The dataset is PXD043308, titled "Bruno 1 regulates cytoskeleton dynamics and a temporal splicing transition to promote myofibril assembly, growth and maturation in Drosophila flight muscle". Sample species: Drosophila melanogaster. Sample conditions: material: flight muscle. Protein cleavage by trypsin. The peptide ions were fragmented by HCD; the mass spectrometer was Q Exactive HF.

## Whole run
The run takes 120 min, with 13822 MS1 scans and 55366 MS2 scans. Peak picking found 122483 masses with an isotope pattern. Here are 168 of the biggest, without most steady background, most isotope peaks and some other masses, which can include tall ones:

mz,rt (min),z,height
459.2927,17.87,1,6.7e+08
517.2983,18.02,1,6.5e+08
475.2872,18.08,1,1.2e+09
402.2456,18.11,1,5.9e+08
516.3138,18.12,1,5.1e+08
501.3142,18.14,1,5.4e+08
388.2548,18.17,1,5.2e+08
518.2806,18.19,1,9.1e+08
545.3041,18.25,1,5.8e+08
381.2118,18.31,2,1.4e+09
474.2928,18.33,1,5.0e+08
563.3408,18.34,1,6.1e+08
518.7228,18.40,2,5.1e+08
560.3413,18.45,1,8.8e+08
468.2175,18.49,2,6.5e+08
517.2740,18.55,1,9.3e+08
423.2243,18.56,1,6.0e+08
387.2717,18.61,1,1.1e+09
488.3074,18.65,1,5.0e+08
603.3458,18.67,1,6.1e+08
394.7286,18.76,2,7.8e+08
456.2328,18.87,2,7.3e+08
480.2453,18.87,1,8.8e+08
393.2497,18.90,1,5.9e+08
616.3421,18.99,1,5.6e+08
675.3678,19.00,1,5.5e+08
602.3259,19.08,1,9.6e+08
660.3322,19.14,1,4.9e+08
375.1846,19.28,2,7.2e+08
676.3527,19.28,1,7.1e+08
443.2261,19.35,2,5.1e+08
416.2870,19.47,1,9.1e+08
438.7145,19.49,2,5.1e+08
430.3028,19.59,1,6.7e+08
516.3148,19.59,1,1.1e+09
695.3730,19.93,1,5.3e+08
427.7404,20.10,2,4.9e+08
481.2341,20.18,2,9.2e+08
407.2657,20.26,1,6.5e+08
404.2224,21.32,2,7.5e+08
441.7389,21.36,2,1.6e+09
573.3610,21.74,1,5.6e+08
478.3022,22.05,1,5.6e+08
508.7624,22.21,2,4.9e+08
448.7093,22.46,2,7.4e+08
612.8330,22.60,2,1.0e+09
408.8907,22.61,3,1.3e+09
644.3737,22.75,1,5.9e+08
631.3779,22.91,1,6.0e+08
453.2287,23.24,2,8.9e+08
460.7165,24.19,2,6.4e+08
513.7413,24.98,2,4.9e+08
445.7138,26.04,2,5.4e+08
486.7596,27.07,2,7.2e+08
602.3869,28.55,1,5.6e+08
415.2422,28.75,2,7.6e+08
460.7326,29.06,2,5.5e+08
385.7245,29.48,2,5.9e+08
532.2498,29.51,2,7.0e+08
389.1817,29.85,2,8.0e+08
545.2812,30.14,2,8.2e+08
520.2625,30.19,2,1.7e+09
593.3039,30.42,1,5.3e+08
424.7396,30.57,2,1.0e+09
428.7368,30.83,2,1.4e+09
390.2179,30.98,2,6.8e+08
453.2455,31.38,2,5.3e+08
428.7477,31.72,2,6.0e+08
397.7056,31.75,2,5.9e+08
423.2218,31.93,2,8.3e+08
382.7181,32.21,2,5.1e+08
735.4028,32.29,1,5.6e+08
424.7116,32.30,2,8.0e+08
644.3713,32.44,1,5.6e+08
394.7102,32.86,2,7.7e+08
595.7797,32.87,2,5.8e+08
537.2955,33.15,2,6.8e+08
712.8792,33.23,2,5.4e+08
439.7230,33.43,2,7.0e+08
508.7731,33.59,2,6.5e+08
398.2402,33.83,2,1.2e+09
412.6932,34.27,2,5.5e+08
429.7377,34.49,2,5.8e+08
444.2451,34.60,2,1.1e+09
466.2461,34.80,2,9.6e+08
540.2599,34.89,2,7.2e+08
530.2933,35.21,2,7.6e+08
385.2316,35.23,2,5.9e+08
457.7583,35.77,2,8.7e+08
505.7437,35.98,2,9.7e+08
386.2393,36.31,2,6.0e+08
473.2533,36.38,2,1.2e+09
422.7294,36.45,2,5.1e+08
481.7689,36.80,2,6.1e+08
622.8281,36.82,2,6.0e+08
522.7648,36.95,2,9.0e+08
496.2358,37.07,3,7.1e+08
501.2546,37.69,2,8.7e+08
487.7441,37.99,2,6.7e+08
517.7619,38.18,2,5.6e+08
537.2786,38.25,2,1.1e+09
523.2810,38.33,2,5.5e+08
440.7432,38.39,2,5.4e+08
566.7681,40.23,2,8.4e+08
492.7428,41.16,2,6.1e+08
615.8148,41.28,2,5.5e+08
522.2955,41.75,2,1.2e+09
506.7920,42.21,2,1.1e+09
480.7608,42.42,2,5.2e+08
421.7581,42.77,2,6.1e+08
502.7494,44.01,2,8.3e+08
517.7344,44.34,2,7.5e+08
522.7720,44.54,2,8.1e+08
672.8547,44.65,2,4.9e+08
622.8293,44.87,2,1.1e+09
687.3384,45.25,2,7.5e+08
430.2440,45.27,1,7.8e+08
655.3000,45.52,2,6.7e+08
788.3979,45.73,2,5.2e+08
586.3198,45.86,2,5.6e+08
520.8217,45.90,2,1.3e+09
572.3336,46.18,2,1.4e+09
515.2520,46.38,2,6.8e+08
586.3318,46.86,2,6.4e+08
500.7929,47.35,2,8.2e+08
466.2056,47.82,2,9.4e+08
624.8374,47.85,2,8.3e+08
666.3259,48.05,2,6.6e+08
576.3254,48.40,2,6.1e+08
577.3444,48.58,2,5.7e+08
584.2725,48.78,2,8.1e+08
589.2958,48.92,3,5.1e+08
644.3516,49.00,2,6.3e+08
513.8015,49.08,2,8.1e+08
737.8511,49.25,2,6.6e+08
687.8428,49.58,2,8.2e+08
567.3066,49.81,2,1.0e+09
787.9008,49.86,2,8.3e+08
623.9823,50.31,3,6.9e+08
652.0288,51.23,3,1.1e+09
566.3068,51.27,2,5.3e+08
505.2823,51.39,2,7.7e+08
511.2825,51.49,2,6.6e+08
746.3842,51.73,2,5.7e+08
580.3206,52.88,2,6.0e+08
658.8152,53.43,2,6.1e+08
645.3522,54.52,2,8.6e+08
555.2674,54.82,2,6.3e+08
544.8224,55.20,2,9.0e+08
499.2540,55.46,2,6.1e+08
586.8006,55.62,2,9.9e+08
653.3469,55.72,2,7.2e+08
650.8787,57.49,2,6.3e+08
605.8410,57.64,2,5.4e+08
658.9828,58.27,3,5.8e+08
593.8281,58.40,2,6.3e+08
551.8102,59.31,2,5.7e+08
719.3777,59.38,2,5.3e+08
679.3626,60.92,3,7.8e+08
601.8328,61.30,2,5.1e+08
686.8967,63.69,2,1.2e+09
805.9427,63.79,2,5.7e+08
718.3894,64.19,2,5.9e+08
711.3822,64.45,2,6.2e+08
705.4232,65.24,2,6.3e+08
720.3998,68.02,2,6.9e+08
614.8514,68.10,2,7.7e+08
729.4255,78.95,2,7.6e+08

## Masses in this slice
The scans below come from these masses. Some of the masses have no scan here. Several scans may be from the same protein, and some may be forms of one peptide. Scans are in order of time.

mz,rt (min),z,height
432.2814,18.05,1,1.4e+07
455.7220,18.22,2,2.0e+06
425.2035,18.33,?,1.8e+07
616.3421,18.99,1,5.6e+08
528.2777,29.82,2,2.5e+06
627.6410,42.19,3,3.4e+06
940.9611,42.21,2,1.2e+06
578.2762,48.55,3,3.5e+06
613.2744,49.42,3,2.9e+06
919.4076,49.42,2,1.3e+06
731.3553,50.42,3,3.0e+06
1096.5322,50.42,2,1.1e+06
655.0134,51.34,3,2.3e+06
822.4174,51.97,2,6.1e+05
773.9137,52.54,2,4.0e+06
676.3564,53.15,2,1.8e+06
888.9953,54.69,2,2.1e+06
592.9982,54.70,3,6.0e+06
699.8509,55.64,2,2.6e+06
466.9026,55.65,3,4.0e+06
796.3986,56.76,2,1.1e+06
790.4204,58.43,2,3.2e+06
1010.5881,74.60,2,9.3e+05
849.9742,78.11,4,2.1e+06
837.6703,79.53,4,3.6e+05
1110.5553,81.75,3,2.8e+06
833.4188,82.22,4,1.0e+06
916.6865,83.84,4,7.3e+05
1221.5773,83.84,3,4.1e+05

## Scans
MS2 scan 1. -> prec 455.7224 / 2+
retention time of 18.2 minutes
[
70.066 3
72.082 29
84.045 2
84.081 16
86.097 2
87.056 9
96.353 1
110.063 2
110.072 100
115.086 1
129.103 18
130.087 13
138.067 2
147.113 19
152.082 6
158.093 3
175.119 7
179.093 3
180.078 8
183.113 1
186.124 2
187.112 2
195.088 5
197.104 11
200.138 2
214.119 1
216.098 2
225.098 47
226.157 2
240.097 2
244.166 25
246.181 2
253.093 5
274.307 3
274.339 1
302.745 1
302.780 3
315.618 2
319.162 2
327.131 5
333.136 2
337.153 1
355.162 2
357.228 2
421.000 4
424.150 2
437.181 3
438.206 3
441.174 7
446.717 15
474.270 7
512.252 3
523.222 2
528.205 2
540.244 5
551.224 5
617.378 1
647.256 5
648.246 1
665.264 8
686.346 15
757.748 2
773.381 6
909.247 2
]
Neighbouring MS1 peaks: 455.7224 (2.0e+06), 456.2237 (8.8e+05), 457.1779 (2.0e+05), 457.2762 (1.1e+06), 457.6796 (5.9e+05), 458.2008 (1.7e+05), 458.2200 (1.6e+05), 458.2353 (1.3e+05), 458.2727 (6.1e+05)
Candidate: HSPDNNVK - 0.99
Fragment annotation:
m/z 70.066: immonium P
m/z 72.082: immonium V
m/z 84.081: immonium K-NH3
m/z 87.056: immonium N
m/z 110.072: immonium H
m/z 129.103: y1-H2O
m/z 130.087: y1-NH3
m/z 147.113: y1
m/z 186.124: int(NV-CO)
m/z 197.104: a2
m/z 214.119: int(NV)
m/z 225.098: b2
m/z 246.181: y2
m/z 327.131: int(PDN)
m/z 333.136: b6 2+
m/z 437.181: b4
m/z 441.174: int(PDNN)
m/z 446.717: parent-H2O 2+
m/z 474.270: y4
m/z 540.244: int(PDNNV)
m/z 551.224: b5
m/z 647.256: b6-H2O
m/z 648.246: b6-NH3
m/z 665.264: b6
m/z 686.346: y6
m/z 773.381: y7

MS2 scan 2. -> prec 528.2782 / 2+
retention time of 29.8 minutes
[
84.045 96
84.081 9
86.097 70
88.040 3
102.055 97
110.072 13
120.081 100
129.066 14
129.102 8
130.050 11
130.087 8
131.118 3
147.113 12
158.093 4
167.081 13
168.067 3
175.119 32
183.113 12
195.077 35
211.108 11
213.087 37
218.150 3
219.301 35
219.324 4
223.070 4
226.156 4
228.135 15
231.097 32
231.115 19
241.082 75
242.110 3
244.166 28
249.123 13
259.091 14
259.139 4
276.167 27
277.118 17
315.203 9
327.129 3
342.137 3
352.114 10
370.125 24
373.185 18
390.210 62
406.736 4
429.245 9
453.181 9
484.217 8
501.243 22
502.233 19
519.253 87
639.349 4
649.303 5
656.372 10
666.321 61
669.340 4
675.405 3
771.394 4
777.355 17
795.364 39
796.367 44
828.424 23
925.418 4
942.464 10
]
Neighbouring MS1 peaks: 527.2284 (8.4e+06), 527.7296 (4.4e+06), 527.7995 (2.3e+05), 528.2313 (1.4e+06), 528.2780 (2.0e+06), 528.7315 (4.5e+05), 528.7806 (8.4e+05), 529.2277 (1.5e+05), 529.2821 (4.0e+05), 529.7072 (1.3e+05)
Candidate: LNGDQVNAPK - 0.99
Fragment annotation:
m/z 84.045: immonium Q-NH3
m/z 84.081: immonium K-NH3
m/z 86.097: immonium L/I
m/z 88.040: immonium D
m/z 129.102: y1-H2O
m/z 130.087: y1-NH3
m/z 147.113: y1
m/z 211.108: b2-NH3
m/z 226.156: y2-H2O
m/z 228.135: b2
m/z 244.166: y2
m/z 315.203: y3
m/z 429.245: y4
m/z 639.349: y6-NH3
m/z 656.372: y6
m/z 771.394: y7
m/z 795.364: b8-NH3
m/z 828.424: y8
m/z 942.464: y9

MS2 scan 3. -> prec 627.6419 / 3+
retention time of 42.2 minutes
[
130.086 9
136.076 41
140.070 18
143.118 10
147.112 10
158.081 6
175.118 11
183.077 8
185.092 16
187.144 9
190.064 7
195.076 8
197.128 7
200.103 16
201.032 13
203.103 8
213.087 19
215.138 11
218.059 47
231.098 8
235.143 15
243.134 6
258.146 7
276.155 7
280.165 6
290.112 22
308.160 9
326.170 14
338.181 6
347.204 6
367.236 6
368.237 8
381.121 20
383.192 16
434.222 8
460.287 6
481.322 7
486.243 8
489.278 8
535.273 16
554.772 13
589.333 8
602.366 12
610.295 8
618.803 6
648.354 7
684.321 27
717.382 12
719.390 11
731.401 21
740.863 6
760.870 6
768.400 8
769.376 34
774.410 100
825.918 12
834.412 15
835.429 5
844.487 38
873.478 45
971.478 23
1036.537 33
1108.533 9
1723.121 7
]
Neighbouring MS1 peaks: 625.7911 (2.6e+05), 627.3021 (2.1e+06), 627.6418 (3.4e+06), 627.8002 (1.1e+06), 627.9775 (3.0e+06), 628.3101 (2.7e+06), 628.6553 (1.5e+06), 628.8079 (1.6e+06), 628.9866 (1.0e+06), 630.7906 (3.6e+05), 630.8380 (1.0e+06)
Candidate: ETLGIMQHHDAITGTEK - 0.99
Fragment annotation:
m/z 130.086: y1-NH3
m/z 147.112: y1
m/z 203.103: a2
m/z 213.087: b2-H2O
m/z 231.098: b2
m/z 258.146: y2-H2O
m/z 276.155: y2
m/z 326.170: b3-H2O
m/z 383.192: b4-H2O
m/z 434.222: y4
m/z 486.243: y9 2+
m/z 535.273: y5
m/z 554.772: y10 2+
m/z 610.295: y11-NH3 2+
m/z 618.803: y11 2+
m/z 648.354: y6
m/z 684.321: y12 2+
m/z 719.390: y7
m/z 740.863: y13 2+
m/z 760.870: y14-NH3 2+
m/z 769.376: y14 2+
m/z 825.918: y15 2+
m/z 834.412: y8
m/z 971.478: y9
m/z 1108.533: y10
Apparently also in the isolation window: GC[+57.0215]YVGQELTAR, 2+, precursor 627.30. Ions: y1 175.118, b2 218.059, y3 347.204, b3 381.121, y4 460.287, y5 589.333, y7 774.410, y8 873.478, y9 1036.537

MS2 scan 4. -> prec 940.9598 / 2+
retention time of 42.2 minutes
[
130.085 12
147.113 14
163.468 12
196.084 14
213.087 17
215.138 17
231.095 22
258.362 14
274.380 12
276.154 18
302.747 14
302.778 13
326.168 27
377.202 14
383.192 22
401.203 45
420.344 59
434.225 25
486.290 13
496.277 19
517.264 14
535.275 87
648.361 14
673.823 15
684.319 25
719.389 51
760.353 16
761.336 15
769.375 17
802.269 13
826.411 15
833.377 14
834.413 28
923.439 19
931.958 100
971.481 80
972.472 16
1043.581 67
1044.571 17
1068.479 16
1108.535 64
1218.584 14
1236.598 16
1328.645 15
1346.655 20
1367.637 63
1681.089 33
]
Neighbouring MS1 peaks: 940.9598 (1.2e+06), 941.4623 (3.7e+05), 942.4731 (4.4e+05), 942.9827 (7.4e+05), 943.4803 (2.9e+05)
Same neutral mass as scan 3, at another charge and at about the same time. Shared peaks include that scan's y5, y6, y7, y8, y9, y10, y12 2+ and y14 2+.
Candidate: ETLGIMQHHDAITGTEK - 0.99
Fragment annotation:
m/z 130.085: y1-NH3
m/z 147.113: y1
m/z 213.087: b2-H2O
m/z 215.138: int(TL)
m/z 231.095: b2
m/z 276.154: y2
m/z 326.168: b3-H2O
m/z 377.202: y3
m/z 383.192: b4-H2O
m/z 401.203: b4
m/z 434.225: y4
m/z 496.277: b5-H2O
m/z 517.264: y5-H2O
m/z 535.275: y5
m/z 648.361: y6
m/z 673.823: b12 2+
m/z 684.319: y12 2+
m/z 719.389: y7
m/z 769.375: y14 2+
m/z 834.413: y8
m/z 931.958: parent-H2O 2+
m/z 971.481: y9
m/z 1108.535: y10
m/z 1218.584: y11-H2O
m/z 1236.598: y11
m/z 1328.645: b12-H2O
m/z 1346.655: b12
m/z 1367.637: y12

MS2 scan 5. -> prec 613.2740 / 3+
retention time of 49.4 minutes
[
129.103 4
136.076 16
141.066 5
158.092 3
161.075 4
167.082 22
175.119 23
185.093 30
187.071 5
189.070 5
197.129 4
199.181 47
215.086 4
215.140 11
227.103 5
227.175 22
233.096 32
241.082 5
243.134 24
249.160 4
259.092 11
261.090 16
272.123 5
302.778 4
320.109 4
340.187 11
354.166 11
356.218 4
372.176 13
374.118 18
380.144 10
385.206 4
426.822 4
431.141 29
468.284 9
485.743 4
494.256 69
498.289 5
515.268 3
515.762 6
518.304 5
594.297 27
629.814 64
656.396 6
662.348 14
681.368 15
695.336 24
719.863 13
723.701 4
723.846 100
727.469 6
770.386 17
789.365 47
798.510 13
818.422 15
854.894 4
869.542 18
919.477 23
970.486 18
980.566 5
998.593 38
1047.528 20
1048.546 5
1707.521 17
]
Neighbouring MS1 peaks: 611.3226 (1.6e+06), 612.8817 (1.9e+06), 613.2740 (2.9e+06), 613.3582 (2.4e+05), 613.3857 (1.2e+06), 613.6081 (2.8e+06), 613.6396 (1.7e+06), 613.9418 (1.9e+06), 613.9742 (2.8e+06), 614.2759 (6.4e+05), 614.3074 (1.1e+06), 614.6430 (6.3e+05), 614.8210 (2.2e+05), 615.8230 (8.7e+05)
Candidate: EMMGMAAEPGREELMR - 0.99
Fragment annotation:
m/z 158.092: y1-NH3
m/z 161.075: int(MG-CO)
m/z 175.119: y1
m/z 189.070: int(MG)
m/z 215.140: int(EL-CO)
m/z 227.103: int(EP)
m/z 233.096: a2
m/z 241.082: int(EE-H2O)
m/z 243.134: int(EL)
m/z 259.092: int(EE)
m/z 261.090: b2
m/z 272.123: int(AAE)
m/z 320.109: int(MMG)
m/z 354.166: int(EEL-H2O)
m/z 372.176: int(EEL)
m/z 374.118: b3-H2O
m/z 431.141: b4-H2O
m/z 485.743: y8-NH3 2+
m/z 494.256: y8 2+
m/z 594.297: y10 2+
m/z 629.814: y11 2+
m/z 695.336: y12 2+
m/z 723.846: y13 2+
m/z 789.365: y14 2+
m/z 854.894: y15 2+
m/z 970.486: y8-NH3
Apparently also in the isolation window: LLEAAIPELKK, 2+, precursor 612.88. Ions: b2 227.175, b3 356.218, b5 498.289, y6 727.469, y7 798.510, y8 869.542, y9 998.593

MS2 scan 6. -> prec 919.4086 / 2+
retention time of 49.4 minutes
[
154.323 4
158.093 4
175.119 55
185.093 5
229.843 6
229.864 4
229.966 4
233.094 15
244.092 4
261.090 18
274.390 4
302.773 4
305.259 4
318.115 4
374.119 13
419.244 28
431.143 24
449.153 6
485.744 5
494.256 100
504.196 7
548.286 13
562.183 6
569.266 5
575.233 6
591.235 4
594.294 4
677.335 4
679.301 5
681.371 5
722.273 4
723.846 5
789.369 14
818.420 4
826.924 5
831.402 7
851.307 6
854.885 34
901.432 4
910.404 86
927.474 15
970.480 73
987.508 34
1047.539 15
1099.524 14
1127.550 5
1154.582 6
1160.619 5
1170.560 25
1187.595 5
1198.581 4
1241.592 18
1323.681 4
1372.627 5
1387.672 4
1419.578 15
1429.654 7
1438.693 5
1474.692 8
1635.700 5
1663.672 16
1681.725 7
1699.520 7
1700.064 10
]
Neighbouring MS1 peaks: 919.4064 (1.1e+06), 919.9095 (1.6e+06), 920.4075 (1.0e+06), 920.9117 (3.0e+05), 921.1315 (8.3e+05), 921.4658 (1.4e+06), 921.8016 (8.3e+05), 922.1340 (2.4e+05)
Same neutral mass as scan 5, at another charge and at about the same time. Recurring here: that scan's b2, y1, y8 2+, y10 2+, y13 2+, y14 2+ and y15 2+.
Candidate: EMMGMAAEPGREELMR - 0.99
Fragment annotation:
m/z 158.093: y1-NH3
m/z 175.119: y1
m/z 233.094: a2
m/z 261.090: b2
m/z 374.119: b3-H2O
m/z 419.244: y3
m/z 431.143: b4-H2O
m/z 449.153: b4
m/z 485.744: y8-NH3 2+
m/z 494.256: y8 2+
m/z 548.286: y4
m/z 562.183: b5-H2O
m/z 569.266: int(PGREE)
m/z 594.294: y10 2+
m/z 677.335: y5
m/z 722.273: b7
m/z 723.846: y13 2+
m/z 789.369: y14 2+
m/z 851.307: b8
m/z 854.885: y15 2+
m/z 910.404: parent-H2O 2+
m/z 970.480: y8-NH3
m/z 987.508: y8
m/z 1099.524: y9-NH3
m/z 1170.560: y10-NH3
m/z 1187.595: y10
m/z 1241.592: y11-NH3
m/z 1372.627: y12-NH3
m/z 1419.578: b13
m/z 1429.654: y13-NH3
m/z 1635.700: a15
m/z 1663.672: b15

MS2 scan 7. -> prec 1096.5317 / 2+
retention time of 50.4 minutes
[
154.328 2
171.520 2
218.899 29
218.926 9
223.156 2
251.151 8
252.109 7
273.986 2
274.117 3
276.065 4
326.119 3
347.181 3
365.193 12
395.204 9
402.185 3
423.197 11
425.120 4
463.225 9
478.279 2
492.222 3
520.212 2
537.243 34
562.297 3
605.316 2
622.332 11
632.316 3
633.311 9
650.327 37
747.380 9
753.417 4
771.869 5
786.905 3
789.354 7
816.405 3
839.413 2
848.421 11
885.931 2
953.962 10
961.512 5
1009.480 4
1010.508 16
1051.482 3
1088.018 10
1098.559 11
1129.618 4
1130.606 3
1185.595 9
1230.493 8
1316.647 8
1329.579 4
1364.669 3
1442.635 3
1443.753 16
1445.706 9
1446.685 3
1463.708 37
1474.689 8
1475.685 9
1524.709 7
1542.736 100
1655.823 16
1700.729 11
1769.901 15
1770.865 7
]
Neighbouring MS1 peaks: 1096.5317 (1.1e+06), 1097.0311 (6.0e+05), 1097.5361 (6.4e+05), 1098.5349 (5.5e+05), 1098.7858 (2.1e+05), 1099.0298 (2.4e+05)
Candidate: GDIHNLPEMSHITNAVSGSGR - 0.99
Fragment annotation:
m/z 223.156: int(IH-CO)
m/z 251.151: int(IH)
m/z 252.109: int(HN)
m/z 365.193: int(IHN)
m/z 395.204: a4
m/z 423.197: b4
m/z 463.225: y5
m/z 478.279: int(IHNL)
m/z 520.212: b5-NH3
m/z 537.243: b5
m/z 562.297: y6
m/z 622.332: a6
m/z 632.316: b6-H2O
m/z 633.311: b6-NH3
m/z 650.327: b6
m/z 747.380: b7
m/z 771.869: y15 2+
m/z 848.421: y9
m/z 953.962: y18 2+
m/z 961.512: y10
m/z 1009.480: b20 2+
m/z 1010.508: y19 2+
m/z 1088.018: parent-NH3 2+
m/z 1098.559: y11
m/z 1185.595: y12
m/z 1316.647: y13
m/z 1445.706: b13
m/z 1524.709: y15-H2O
m/z 1542.736: y15
m/z 1655.823: y16

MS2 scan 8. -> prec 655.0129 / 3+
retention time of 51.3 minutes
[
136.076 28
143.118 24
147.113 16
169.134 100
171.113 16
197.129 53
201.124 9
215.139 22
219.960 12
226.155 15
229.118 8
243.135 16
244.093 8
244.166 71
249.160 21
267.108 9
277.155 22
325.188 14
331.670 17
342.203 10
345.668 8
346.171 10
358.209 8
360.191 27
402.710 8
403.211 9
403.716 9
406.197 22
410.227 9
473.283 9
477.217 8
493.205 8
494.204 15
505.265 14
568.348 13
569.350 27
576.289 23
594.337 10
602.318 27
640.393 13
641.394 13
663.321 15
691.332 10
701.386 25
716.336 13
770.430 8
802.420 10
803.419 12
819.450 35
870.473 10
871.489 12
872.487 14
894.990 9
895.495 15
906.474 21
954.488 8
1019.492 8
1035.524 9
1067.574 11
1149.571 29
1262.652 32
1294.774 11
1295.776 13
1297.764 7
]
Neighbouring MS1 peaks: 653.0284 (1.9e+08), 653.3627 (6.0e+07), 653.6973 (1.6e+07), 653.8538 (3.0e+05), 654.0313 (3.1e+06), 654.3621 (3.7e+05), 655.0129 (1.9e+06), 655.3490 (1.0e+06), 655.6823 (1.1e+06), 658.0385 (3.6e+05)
Candidate: not identified

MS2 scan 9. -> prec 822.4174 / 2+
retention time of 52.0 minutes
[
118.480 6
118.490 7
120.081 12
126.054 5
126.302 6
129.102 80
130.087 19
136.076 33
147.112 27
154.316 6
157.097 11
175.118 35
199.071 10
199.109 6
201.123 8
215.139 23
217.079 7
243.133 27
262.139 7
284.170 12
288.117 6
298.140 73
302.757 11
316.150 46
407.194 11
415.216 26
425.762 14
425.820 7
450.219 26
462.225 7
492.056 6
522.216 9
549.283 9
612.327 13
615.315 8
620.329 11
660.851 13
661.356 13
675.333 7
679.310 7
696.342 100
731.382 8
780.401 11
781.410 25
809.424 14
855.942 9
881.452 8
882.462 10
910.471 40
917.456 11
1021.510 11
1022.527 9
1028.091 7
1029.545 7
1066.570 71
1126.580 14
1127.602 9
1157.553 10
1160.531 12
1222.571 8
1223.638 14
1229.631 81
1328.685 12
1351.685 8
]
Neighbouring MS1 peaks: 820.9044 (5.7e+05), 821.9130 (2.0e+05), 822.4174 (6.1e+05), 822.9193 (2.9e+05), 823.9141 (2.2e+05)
Candidate: DTVVYGVTIPHTEGR - 0.90
Fragment annotation:
m/z 129.102: int(GV-CO)
m/z 136.076: immonium Y
m/z 157.097: int(GV)
m/z 175.118: y1
m/z 199.071: b2-H2O
m/z 201.123: int(TV)
m/z 215.139: int(TI)
m/z 217.079: b2
m/z 288.117: int(TEG)
m/z 298.140: b3-H2O
m/z 316.150: b3
m/z 415.216: b4
m/z 462.225: y4
m/z 615.315: y11 2+
m/z 679.310: y6-NH3
m/z 696.342: y6
m/z 809.424: y7
m/z 910.471: y8
m/z 1066.570: y10
m/z 1229.631: y11
m/z 1328.685: y12
Apparently also in the isolation window: KYDDVDVSVAVSTDK, 2+, precursor 820.90. Ions: y1 147.112, y2 262.139, b3 407.194, y4 450.219, b4 522.216, y5 549.283

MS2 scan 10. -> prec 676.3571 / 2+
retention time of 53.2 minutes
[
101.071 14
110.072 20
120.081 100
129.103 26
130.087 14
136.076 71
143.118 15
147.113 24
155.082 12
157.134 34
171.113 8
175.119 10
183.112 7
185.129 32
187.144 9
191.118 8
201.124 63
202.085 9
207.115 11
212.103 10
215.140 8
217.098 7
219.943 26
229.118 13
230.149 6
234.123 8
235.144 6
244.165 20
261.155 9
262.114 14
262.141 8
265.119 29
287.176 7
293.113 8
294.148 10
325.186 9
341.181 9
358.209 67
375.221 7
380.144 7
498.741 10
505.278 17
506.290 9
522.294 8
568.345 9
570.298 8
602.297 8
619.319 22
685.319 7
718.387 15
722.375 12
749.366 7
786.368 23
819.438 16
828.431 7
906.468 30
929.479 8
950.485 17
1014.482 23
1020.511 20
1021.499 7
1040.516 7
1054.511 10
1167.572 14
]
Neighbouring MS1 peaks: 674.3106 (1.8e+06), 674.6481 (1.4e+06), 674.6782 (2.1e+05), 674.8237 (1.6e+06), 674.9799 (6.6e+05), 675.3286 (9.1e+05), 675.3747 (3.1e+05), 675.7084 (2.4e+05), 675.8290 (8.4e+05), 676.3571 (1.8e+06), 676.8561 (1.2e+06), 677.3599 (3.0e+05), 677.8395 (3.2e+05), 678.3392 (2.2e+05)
Candidate: LAFNSTVNFPNK - 0.99
Fragment annotation:
m/z 120.081: immonium F
m/z 129.103: y1-H2O
m/z 130.087: y1-NH3
m/z 147.113: y1
m/z 157.134: a2
m/z 185.129: b2
m/z 261.155: y2
m/z 341.181: y3-NH3
m/z 358.209: y3
m/z 505.278: y4
m/z 602.297: y5-NH3
m/z 619.319: y5
m/z 718.387: y6
m/z 819.438: y7
m/z 906.468: y8
m/z 1020.511: y9
m/z 1167.572: y10

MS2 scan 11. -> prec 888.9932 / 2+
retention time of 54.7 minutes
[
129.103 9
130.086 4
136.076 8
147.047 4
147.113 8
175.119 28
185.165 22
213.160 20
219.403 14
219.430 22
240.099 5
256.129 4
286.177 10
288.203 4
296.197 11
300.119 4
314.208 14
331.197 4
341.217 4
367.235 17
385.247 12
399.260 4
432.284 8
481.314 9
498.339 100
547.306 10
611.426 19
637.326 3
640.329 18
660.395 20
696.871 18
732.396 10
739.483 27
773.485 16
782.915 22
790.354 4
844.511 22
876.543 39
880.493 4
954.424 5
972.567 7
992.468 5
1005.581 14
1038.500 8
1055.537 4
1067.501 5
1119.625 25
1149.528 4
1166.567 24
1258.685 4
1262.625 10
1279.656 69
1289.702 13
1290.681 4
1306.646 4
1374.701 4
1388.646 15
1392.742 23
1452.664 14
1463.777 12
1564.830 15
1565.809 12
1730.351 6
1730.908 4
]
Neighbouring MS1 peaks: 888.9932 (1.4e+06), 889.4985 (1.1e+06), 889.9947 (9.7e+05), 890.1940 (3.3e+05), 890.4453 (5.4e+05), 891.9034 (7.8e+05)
Candidate: LVTALC[+57.0215]NEHQIPLIR - 0.99
Fragment annotation:
m/z 175.119: y1
m/z 185.165: a2
m/z 213.160: b2
m/z 286.177: int(TAL)
m/z 288.203: y2
m/z 296.197: b3-H2O
m/z 314.208: b3
m/z 367.235: b4-H2O
m/z 385.247: b4
m/z 481.314: y4-NH3
m/z 498.339: y4
m/z 611.426: y5
m/z 640.329: b11 2+
m/z 696.871: y11 2+
m/z 732.396: y12 2+
m/z 739.483: y6
m/z 782.915: y13 2+
m/z 876.543: y7
m/z 880.493: parent-NH3 2+
m/z 1005.581: y8
m/z 1038.500: b9
m/z 1119.625: y9
m/z 1149.528: b10-NH3
m/z 1166.567: b10
m/z 1262.625: b11-NH3
m/z 1279.656: b11
m/z 1392.742: y11
m/z 1463.777: y12
m/z 1564.830: y13

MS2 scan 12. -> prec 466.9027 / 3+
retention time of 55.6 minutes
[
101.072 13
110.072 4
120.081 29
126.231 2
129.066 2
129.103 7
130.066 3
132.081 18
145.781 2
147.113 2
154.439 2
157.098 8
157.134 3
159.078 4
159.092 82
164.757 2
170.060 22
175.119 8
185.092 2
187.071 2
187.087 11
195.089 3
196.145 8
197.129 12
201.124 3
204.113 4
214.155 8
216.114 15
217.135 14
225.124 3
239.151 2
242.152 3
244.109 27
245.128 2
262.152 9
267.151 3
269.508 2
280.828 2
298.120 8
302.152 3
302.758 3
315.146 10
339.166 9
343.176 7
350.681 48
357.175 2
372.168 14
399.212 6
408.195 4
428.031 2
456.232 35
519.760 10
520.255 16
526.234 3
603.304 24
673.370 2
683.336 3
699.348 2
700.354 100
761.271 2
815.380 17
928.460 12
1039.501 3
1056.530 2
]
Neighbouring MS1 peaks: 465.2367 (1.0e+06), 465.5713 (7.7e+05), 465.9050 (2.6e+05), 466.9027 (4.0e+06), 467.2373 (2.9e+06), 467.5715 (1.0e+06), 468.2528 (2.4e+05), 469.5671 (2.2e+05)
Candidate: VGWQIDPFGHSR - 0.99
Fragment annotation:
m/z 101.072: immonium Q
m/z 110.072: immonium H
m/z 120.081: immonium F
m/z 129.103: a2
m/z 157.098: b2
m/z 159.092: immonium W
m/z 175.119: y1
m/z 195.089: int(GH)
m/z 214.155: int(QI-CO)
m/z 216.114: int(GW-CO)
m/z 242.152: int(QI)
m/z 244.109: int(GW)
m/z 245.128: y2-NH3
m/z 262.152: y2
m/z 302.152: y5 2+
m/z 315.146: int(WQ)
m/z 343.176: b3
m/z 350.681: y6 2+
m/z 357.175: int(QID)
m/z 372.168: int(GWQ)
m/z 399.212: y3
m/z 408.195: y7 2+
m/z 456.232: y4
m/z 519.760: y9-H2O 2+
m/z 520.255: y9-NH3 2+
m/z 603.304: y5
m/z 683.336: y6-NH3
m/z 699.348: b6
m/z 700.354: y6
m/z 815.380: y7
m/z 928.460: y8
m/z 1039.501: y9-NH3
m/z 1056.530: y9

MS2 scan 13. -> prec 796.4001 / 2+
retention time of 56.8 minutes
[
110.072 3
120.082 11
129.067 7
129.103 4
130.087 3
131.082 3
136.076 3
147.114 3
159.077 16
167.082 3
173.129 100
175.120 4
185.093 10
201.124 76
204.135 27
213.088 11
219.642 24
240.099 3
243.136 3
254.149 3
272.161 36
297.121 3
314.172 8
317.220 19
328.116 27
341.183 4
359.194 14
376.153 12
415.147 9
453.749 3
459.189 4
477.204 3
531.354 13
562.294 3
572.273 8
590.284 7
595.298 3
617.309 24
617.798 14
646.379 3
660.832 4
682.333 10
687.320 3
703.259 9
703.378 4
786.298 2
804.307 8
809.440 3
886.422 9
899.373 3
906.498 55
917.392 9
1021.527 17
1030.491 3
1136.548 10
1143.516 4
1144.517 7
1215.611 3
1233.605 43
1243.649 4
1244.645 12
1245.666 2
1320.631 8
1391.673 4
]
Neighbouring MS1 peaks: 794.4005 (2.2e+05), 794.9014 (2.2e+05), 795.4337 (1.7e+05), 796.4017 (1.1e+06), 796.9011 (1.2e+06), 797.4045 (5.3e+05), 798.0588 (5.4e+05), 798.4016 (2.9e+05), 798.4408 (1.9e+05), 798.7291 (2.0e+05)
Candidate: SLASPDDPYDTIIGK - 0.99
Fragment annotation:
m/z 129.103: y1-H2O
m/z 130.087: y1-NH3
m/z 131.082: int(AS-CO)
m/z 136.076: immonium Y
m/z 147.114: y1
m/z 159.077: int(AS)
m/z 167.082: int(SP-H2O)
m/z 173.129: a2
m/z 185.093: int(SP)
m/z 201.124: b2
m/z 204.135: y2
m/z 213.088: int(PD)
m/z 254.149: b3-H2O
m/z 272.161: b3
m/z 317.220: y3
m/z 328.116: int(PDD)
m/z 341.183: b4-H2O
m/z 359.194: b4
m/z 376.153: int(DPY)
m/z 415.147: int(SPDD)
m/z 453.749: y8 2+
m/z 477.204: int(PYDT)
m/z 531.354: y5
m/z 590.284: int(PYDTI)
m/z 617.309: y11 2+
m/z 646.379: y6
m/z 660.832: y12 2+
m/z 703.259: int(PDDPYD)
m/z 809.440: y7
m/z 906.498: y8
m/z 1021.527: y9
m/z 1136.548: y10
m/z 1215.611: y11-H2O
m/z 1233.605: y11
m/z 1320.631: y12
m/z 1391.673: y13

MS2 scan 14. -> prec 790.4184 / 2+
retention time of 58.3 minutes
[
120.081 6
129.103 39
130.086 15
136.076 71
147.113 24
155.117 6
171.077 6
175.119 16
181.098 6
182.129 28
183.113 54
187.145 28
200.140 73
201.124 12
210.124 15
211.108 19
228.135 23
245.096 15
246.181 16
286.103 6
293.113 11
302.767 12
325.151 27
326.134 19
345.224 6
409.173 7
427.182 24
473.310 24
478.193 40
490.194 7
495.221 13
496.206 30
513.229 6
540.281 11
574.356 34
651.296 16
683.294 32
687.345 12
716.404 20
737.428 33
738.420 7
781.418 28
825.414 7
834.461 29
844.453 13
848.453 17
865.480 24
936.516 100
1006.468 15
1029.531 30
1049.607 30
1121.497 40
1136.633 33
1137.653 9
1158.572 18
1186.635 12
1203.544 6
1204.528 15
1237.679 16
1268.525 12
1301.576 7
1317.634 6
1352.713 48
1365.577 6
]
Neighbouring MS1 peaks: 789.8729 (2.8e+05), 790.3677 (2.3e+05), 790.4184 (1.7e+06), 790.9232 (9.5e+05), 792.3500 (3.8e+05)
Candidate: QVDTSIAQYTGGLVK - 0.99
Fragment annotation:
m/z 129.103: y1-H2O
m/z 130.086: y1-NH3
m/z 136.076: immonium Y
m/z 147.113: y1
m/z 183.113: int(SI-H2O)
m/z 200.140: a2
m/z 201.124: int(SI)
m/z 210.124: b2-H2O
m/z 211.108: b2-NH3
m/z 228.135: b2
m/z 246.181: y2
m/z 325.151: b3-H2O
m/z 326.134: b3-NH3
m/z 427.182: b4-NH3
m/z 473.310: y5
m/z 513.229: b5-H2O
m/z 574.356: y6
m/z 737.428: y7
m/z 781.418: parent-H2O 2+
m/z 825.414: b8-H2O
m/z 848.453: y8-NH3
m/z 865.480: y8
m/z 936.516: y9
m/z 1049.607: y10
m/z 1136.633: y11
m/z 1237.679: y12
m/z 1317.634: b13-NH3
m/z 1352.713: y13
Apparently also in the isolation window: TIPM[+15.9949]DGDFFTYTR, 2+, precursor 790.36. Ions: y1 175.119, y4 540.281, y5 687.345, y8 1006.468, y9 1121.497, y10 1268.525, y11 1365.577

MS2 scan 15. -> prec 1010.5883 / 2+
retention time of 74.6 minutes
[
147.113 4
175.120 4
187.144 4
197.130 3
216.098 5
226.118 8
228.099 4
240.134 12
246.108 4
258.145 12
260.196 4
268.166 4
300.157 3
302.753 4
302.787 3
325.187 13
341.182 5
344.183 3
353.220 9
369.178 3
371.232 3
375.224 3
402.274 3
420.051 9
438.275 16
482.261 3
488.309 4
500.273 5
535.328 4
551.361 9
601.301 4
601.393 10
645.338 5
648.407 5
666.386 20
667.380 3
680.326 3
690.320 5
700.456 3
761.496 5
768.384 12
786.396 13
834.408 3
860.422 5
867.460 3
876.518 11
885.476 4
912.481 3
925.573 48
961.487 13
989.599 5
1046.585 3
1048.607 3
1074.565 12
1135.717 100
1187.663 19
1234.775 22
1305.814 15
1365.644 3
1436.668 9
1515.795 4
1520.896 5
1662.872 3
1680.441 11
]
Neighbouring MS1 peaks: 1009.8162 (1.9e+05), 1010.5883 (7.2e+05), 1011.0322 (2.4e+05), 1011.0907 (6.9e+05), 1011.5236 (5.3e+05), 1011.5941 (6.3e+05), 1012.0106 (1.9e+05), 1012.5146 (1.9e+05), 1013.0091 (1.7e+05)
Candidate: GVTLESQAVPIPQVLIDIK - 0.99
Fragment annotation:
m/z 147.113: y1
m/z 197.130: int(VP)
m/z 216.098: int(SQ)
m/z 226.118: int(PQ)
m/z 240.134: b3-H2O
m/z 258.145: b3
m/z 260.196: y2
m/z 268.166: int(AVP)
m/z 325.187: int(PQV)
m/z 344.183: int(TLE)
m/z 353.220: b4-H2O
m/z 371.232: b4
m/z 375.224: y3
m/z 438.275: int(IPQV)
m/z 482.261: b5-H2O
m/z 488.309: y4
m/z 500.273: b5
m/z 535.328: int(PIPQV)
m/z 601.393: y5
m/z 648.407: int(PIPQVL)
m/z 666.386: int(PQVLID)
m/z 700.456: y6
m/z 768.384: b8-H2O
m/z 786.396: b8
m/z 867.460: b9-H2O
m/z 885.476: b9
m/z 925.573: y8
m/z 1135.717: y10
m/z 1234.775: y11
m/z 1305.814: y12
m/z 1520.896: y14

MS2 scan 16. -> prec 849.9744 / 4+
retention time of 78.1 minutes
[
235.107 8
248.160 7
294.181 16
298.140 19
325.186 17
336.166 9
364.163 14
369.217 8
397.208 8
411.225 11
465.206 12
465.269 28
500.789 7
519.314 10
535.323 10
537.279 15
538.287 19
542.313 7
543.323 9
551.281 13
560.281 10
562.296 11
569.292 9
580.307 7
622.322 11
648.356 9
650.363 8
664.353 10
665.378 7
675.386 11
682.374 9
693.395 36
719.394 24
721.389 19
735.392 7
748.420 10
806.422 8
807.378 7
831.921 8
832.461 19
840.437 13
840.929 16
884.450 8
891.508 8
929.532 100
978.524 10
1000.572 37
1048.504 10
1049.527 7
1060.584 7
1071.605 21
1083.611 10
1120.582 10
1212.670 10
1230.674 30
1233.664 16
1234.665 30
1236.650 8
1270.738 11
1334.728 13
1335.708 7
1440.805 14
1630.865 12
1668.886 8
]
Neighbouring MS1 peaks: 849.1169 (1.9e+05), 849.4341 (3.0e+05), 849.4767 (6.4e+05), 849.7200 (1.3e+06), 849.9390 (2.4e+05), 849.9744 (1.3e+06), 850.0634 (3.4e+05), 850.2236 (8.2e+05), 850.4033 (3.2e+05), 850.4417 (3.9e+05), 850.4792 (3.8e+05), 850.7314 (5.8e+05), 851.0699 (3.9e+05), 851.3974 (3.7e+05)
Candidate: EIVTHLPPLTEPLPNLPEAVYAAPLAESAITK at M+2 - 0.85
Fragment annotation:
m/z 235.107: int(YA)
m/z 248.160: y2
m/z 298.140: int(PEA)
m/z 325.186: int(LPN)
m/z 397.208: int(PEAV)
m/z 411.225: int(LPEA)
m/z 465.269: y9 2+
m/z 500.789: b9 2+
m/z 519.314: y5
m/z 535.323: int(PLPNL)
m/z 538.287: int(PPLTE)
m/z 542.313: b10-H2O 2+
m/z 551.281: int(PNLPE)
m/z 562.296: b5-H2O
m/z 569.292: int(PLAESA)
m/z 580.307: b5
m/z 622.322: int(PNLPEA)
m/z 648.356: y6
m/z 675.386: b6-H2O
m/z 693.395: b6
m/z 719.394: y7
m/z 929.532: y9
m/z 1000.572: b9
m/z 1071.605: y11
m/z 1083.611: b10-H2O
m/z 1212.670: b11-H2O
m/z 1230.674: b11
m/z 1233.664: b23 2+
m/z 1234.665: y12
m/z 1440.805: b13
m/z 1630.865: y16

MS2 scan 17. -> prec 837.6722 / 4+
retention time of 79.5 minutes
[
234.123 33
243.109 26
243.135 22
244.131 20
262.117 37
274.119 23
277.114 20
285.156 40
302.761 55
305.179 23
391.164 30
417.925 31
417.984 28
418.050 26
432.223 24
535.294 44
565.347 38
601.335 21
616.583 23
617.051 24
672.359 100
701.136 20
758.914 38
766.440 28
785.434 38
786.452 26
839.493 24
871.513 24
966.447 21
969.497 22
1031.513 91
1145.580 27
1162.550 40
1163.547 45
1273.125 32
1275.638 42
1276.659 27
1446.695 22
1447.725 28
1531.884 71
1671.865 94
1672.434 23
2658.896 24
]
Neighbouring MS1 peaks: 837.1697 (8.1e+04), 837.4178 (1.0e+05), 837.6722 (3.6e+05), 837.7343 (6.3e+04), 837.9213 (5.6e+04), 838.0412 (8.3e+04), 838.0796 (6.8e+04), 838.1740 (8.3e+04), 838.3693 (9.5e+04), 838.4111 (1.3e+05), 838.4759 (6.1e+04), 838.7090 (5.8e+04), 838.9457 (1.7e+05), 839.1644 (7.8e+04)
Candidate: AVNFELETLGM[+15.9949]RPEQEPILMDMIHAAAFR at M+2 - 0.85
Fragment annotation:
m/z 285.156: b3
m/z 391.164: int(NFE)
m/z 432.223: b4
m/z 535.294: y5
m/z 672.359: y6
m/z 785.434: y7
m/z 1031.513: y9
m/z 1162.550: y10
m/z 1163.547: y10 isotope
m/z 1275.638: y11

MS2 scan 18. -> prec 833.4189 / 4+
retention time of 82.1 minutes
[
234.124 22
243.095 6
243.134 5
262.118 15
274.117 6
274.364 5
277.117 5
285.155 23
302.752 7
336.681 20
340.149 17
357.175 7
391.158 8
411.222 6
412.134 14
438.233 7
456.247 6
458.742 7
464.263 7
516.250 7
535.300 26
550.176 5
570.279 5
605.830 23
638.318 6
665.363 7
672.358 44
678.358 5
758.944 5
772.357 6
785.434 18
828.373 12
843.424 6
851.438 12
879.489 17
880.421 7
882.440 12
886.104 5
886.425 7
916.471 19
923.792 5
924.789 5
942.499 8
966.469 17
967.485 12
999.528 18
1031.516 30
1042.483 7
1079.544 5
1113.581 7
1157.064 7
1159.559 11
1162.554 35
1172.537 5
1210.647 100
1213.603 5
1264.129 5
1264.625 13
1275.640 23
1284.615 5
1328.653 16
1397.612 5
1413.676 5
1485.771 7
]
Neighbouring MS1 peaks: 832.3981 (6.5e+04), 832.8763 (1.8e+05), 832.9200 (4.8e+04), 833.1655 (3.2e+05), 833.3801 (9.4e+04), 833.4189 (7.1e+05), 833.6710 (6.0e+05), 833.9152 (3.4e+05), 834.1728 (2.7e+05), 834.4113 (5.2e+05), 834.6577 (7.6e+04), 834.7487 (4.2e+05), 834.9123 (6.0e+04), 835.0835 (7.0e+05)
Candidate: AVNFELETLGMRPEQEPILMDMIHAAAFR at M+1 - 0.99
Fragment annotation:
m/z 234.124: int(NF-CO)
m/z 243.134: int(EL)
m/z 262.118: int(NF)
m/z 277.117: int(FE)
m/z 285.155: b3
m/z 336.681: y6 2+
m/z 391.158: int(NFE)
m/z 458.742: y8 2+
m/z 464.263: y4
m/z 516.250: y9 2+
m/z 535.300: y5
m/z 638.318: y11 2+
m/z 672.358: y6
m/z 785.434: y7
m/z 886.104: y23 3+
m/z 886.425: b8-H2O
m/z 916.471: y8
m/z 923.792: y24 3+
m/z 999.528: b9-H2O
m/z 1031.516: y9
m/z 1157.064: y20 2+
m/z 1162.554: y10
m/z 1213.603: y21 2+
m/z 1264.129: y22 2+
m/z 1264.625: y22 2+ isotope
m/z 1275.640: y11
m/z 1328.653: y23 2+
m/z 1485.771: y13

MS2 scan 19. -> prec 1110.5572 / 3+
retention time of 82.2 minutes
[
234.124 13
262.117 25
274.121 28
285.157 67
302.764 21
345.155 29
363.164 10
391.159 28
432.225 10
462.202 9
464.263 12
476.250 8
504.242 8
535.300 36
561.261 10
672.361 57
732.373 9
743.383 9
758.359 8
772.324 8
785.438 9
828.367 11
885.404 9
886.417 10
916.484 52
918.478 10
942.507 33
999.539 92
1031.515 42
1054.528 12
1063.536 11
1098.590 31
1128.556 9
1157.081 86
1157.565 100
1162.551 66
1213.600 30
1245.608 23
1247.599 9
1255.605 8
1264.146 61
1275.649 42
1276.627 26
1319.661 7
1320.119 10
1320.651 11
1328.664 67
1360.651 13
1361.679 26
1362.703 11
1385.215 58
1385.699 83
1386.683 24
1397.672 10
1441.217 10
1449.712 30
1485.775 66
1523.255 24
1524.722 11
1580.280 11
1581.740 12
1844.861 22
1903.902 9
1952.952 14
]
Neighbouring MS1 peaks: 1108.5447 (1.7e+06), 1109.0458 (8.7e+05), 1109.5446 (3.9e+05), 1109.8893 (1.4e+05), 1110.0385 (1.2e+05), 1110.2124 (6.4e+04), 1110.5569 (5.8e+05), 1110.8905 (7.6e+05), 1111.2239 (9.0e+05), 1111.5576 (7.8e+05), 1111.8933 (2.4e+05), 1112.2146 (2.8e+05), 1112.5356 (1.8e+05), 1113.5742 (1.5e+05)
Candidate: AVNFELETLGMRPEQEPILMDMIHAAAFR - 0.99
Fragment annotation:
m/z 234.124: int(NF-CO)
m/z 262.117: int(NF)
m/z 285.157: b3
m/z 391.159: int(NFE)
m/z 432.225: b4
m/z 464.263: y4
m/z 535.300: y5
m/z 561.261: b5
m/z 672.361: y6
m/z 743.383: y13 2+
m/z 785.438: y7
m/z 886.417: b8-H2O
m/z 916.484: y8
m/z 1031.515: y9
m/z 1054.528: y18-NH3 2+
m/z 1128.556: y19 2+
m/z 1157.081: y20 2+
m/z 1162.551: y10
m/z 1213.600: y21 2+
m/z 1255.605: y22-NH3 2+
m/z 1264.146: y22 2+
m/z 1275.649: y11
m/z 1319.661: y23-H2O 2+
m/z 1320.119: y23-NH3 2+
m/z 1320.651: b23-H2O 2+
m/z 1328.664: y23 2+
m/z 1361.679: b12
m/z 1385.215: y24 2+
m/z 1441.217: y25-NH3 2+
m/z 1449.712: y25 2+
m/z 1485.775: y13
m/z 1523.255: y26 2+
m/z 1580.280: y27 2+
m/z 1844.861: b16

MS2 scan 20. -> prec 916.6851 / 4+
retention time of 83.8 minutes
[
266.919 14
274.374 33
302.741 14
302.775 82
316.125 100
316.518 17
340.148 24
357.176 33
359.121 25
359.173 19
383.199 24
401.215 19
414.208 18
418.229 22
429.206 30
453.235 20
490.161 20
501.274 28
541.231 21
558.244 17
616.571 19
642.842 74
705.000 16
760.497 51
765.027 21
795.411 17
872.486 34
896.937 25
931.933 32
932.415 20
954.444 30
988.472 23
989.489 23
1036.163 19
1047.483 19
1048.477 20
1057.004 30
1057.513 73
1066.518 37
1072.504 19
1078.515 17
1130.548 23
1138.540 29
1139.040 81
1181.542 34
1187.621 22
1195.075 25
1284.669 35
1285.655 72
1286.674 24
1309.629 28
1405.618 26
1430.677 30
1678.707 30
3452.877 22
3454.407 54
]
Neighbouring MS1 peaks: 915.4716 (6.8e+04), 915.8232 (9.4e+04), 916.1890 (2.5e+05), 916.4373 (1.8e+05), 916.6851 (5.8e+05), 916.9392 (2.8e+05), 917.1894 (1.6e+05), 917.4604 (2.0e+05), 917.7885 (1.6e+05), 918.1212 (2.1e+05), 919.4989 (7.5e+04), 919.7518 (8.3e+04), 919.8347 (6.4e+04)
Candidate: NSNIELMDQDILYHLALGSESHDLQEMFGDVK at M+2 - 0.90
Fragment annotation:
m/z 316.125: b3
m/z 357.176: int(NIE)
m/z 359.121: int(DQD)
m/z 401.215: a4
m/z 418.229: y4
m/z 429.206: b4
m/z 490.161: int(MDQD)
m/z 541.231: b5-NH3
m/z 558.244: b5
m/z 705.000: y19 3+
m/z 931.933: y17 2+
m/z 988.472: y18 2+
m/z 1048.477: y19-NH3 2+
m/z 1057.004: y19 2+
m/z 1057.513: y19 2+ isotope
m/z 1066.518: y9
m/z 1078.515: y28 3+
m/z 1138.540: y20 2+
m/z 1139.040: y20 2+ isotope
m/z 1181.542: y10
m/z 1195.075: y21 2+
m/z 1405.618: y12
m/z 1430.677: y25 2+
m/z 1678.707: y15

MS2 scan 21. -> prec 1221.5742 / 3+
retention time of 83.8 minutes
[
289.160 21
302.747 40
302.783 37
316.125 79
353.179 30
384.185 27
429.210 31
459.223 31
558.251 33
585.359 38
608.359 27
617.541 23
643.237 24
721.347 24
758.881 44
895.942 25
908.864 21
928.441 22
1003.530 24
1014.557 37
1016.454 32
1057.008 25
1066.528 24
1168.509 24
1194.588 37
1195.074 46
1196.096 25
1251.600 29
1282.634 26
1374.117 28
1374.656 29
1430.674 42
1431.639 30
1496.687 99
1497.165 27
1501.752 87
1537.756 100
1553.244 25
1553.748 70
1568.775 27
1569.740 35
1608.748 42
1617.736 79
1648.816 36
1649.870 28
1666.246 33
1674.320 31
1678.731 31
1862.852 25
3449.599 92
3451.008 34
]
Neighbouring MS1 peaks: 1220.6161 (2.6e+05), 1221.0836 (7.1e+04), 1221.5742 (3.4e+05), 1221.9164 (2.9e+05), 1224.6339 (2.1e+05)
Candidate: NSNIELMDQ[+0.9840]DILYHLALGSESHDLQEMFGDVK - 0.55; else NSNIELMDQDILYHLALGSESHDLQEMFGDVK at M+1 - 0.05
Fragment annotation (first sequence):
m/z 316.125: b3
m/z 429.210: b4
m/z 558.251: b5
m/z 1057.008: y19 2+
m/z 1066.528: y9
m/z 1195.074: y21 2+
m/z 1251.600: y22 2+
m/z 1496.687: y26 2+
m/z 1553.244: y27 2+
m/z 1553.748: y27 2+ isotope
m/z 1608.748: y28-H2O 2+
m/z 1617.736: y28 2+
m/z 1674.320: y29 2+
m/z 1678.731: y15
m/z 1862.852: y17

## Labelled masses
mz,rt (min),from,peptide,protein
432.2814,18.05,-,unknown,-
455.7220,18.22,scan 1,HSPDNNVK,LManII
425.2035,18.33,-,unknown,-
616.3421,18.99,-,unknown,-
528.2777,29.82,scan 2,LNGDQVNAPK,GH09623p (Q9VBA0)
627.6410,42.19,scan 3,ETLGIMQHHDAITGTEK,LManII
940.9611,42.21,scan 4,ETLGIMQHHDAITGTEK,LManII
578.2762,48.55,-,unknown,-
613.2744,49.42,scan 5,EMMGMAAEPGREELMR,Mppa
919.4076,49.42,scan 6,EMMGMAAEPGREELMR,Mppa
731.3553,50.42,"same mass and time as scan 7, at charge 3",GDIHNLPEMSHITNAVSGSGR,Mppa
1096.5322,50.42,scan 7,GDIHNLPEMSHITNAVSGSGR,Mppa
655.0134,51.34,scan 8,unknown,-
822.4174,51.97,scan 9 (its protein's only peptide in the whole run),DTVVYGVTIPHTEGR,Fatp1 (rests on one peptide)
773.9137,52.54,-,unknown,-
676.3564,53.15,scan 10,LAFNSTVNFPNK,Mppa
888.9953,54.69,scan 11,LVTALC[+57.0215]NEHQIPLIR,RpS12
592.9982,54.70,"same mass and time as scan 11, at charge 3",LVTALC[+57.0215]NEHQIPLIR,RpS12
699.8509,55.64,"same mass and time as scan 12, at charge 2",VGWQIDPFGHSR,LManII
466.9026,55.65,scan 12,VGWQIDPFGHSR,LManII
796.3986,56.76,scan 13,SLASPDDPYDTIIGK,GH09623p (Q9VBA0)
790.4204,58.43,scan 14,QVDTSIAQYTGGLVK,Mppa
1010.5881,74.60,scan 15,GVTLESQAVPIPQVLIDIK,LManII
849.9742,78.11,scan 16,EIVTHLPPLTEPLPNLPEAVYAAPLAESAITK at M+2,Mppa
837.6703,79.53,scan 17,AVNFELETLGM[+15.9949]RPEQEPILMDMIHAAAFR at M+2,Mppa
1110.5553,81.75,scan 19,AVNFELETLGMRPEQEPILMDMIHAAAFR,Mppa
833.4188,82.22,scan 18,AVNFELETLGMRPEQEPILMDMIHAAAFR at M+1,Mppa
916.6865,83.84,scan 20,NSNIELMDQDILYHLALGSESHDLQEMFGDVK at M+2,GH09623p (Q9VBA0)
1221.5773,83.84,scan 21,NSNIELMDQ[+0.9840]DILYHLALGSESHDLQEMFGDVK (uncertain),"GH09623p (Q9VBA0), if the peptide is right"

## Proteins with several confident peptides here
- Scans 1, 3, 4, 12 and 15: 4 peptides of Alpha-mannosidase (LManII, Q8IPB7). These scans cover residues 175-186, 266-273, 418-434 and 534-552 of its 1080 residues.
- Scans 2, 13 and 20: 3 peptides of GH09623p (Dmel\CG6330, Q9VBA0). These scans cover residues 50-81, 220-234 and 304-313 of its 368 residues. Scan 21 may belong here too.
- Scans 5, 6, 7, 10, 14, 16, 17, 18 and 19: 6 peptides of Mitochondrial-processing peptidase subunit alpha (Mppa, Q7K3W2). These scans cover residues 64-95, 142-153, 214-242, 317-331, 441-456 and 525-545 of its 556 residues.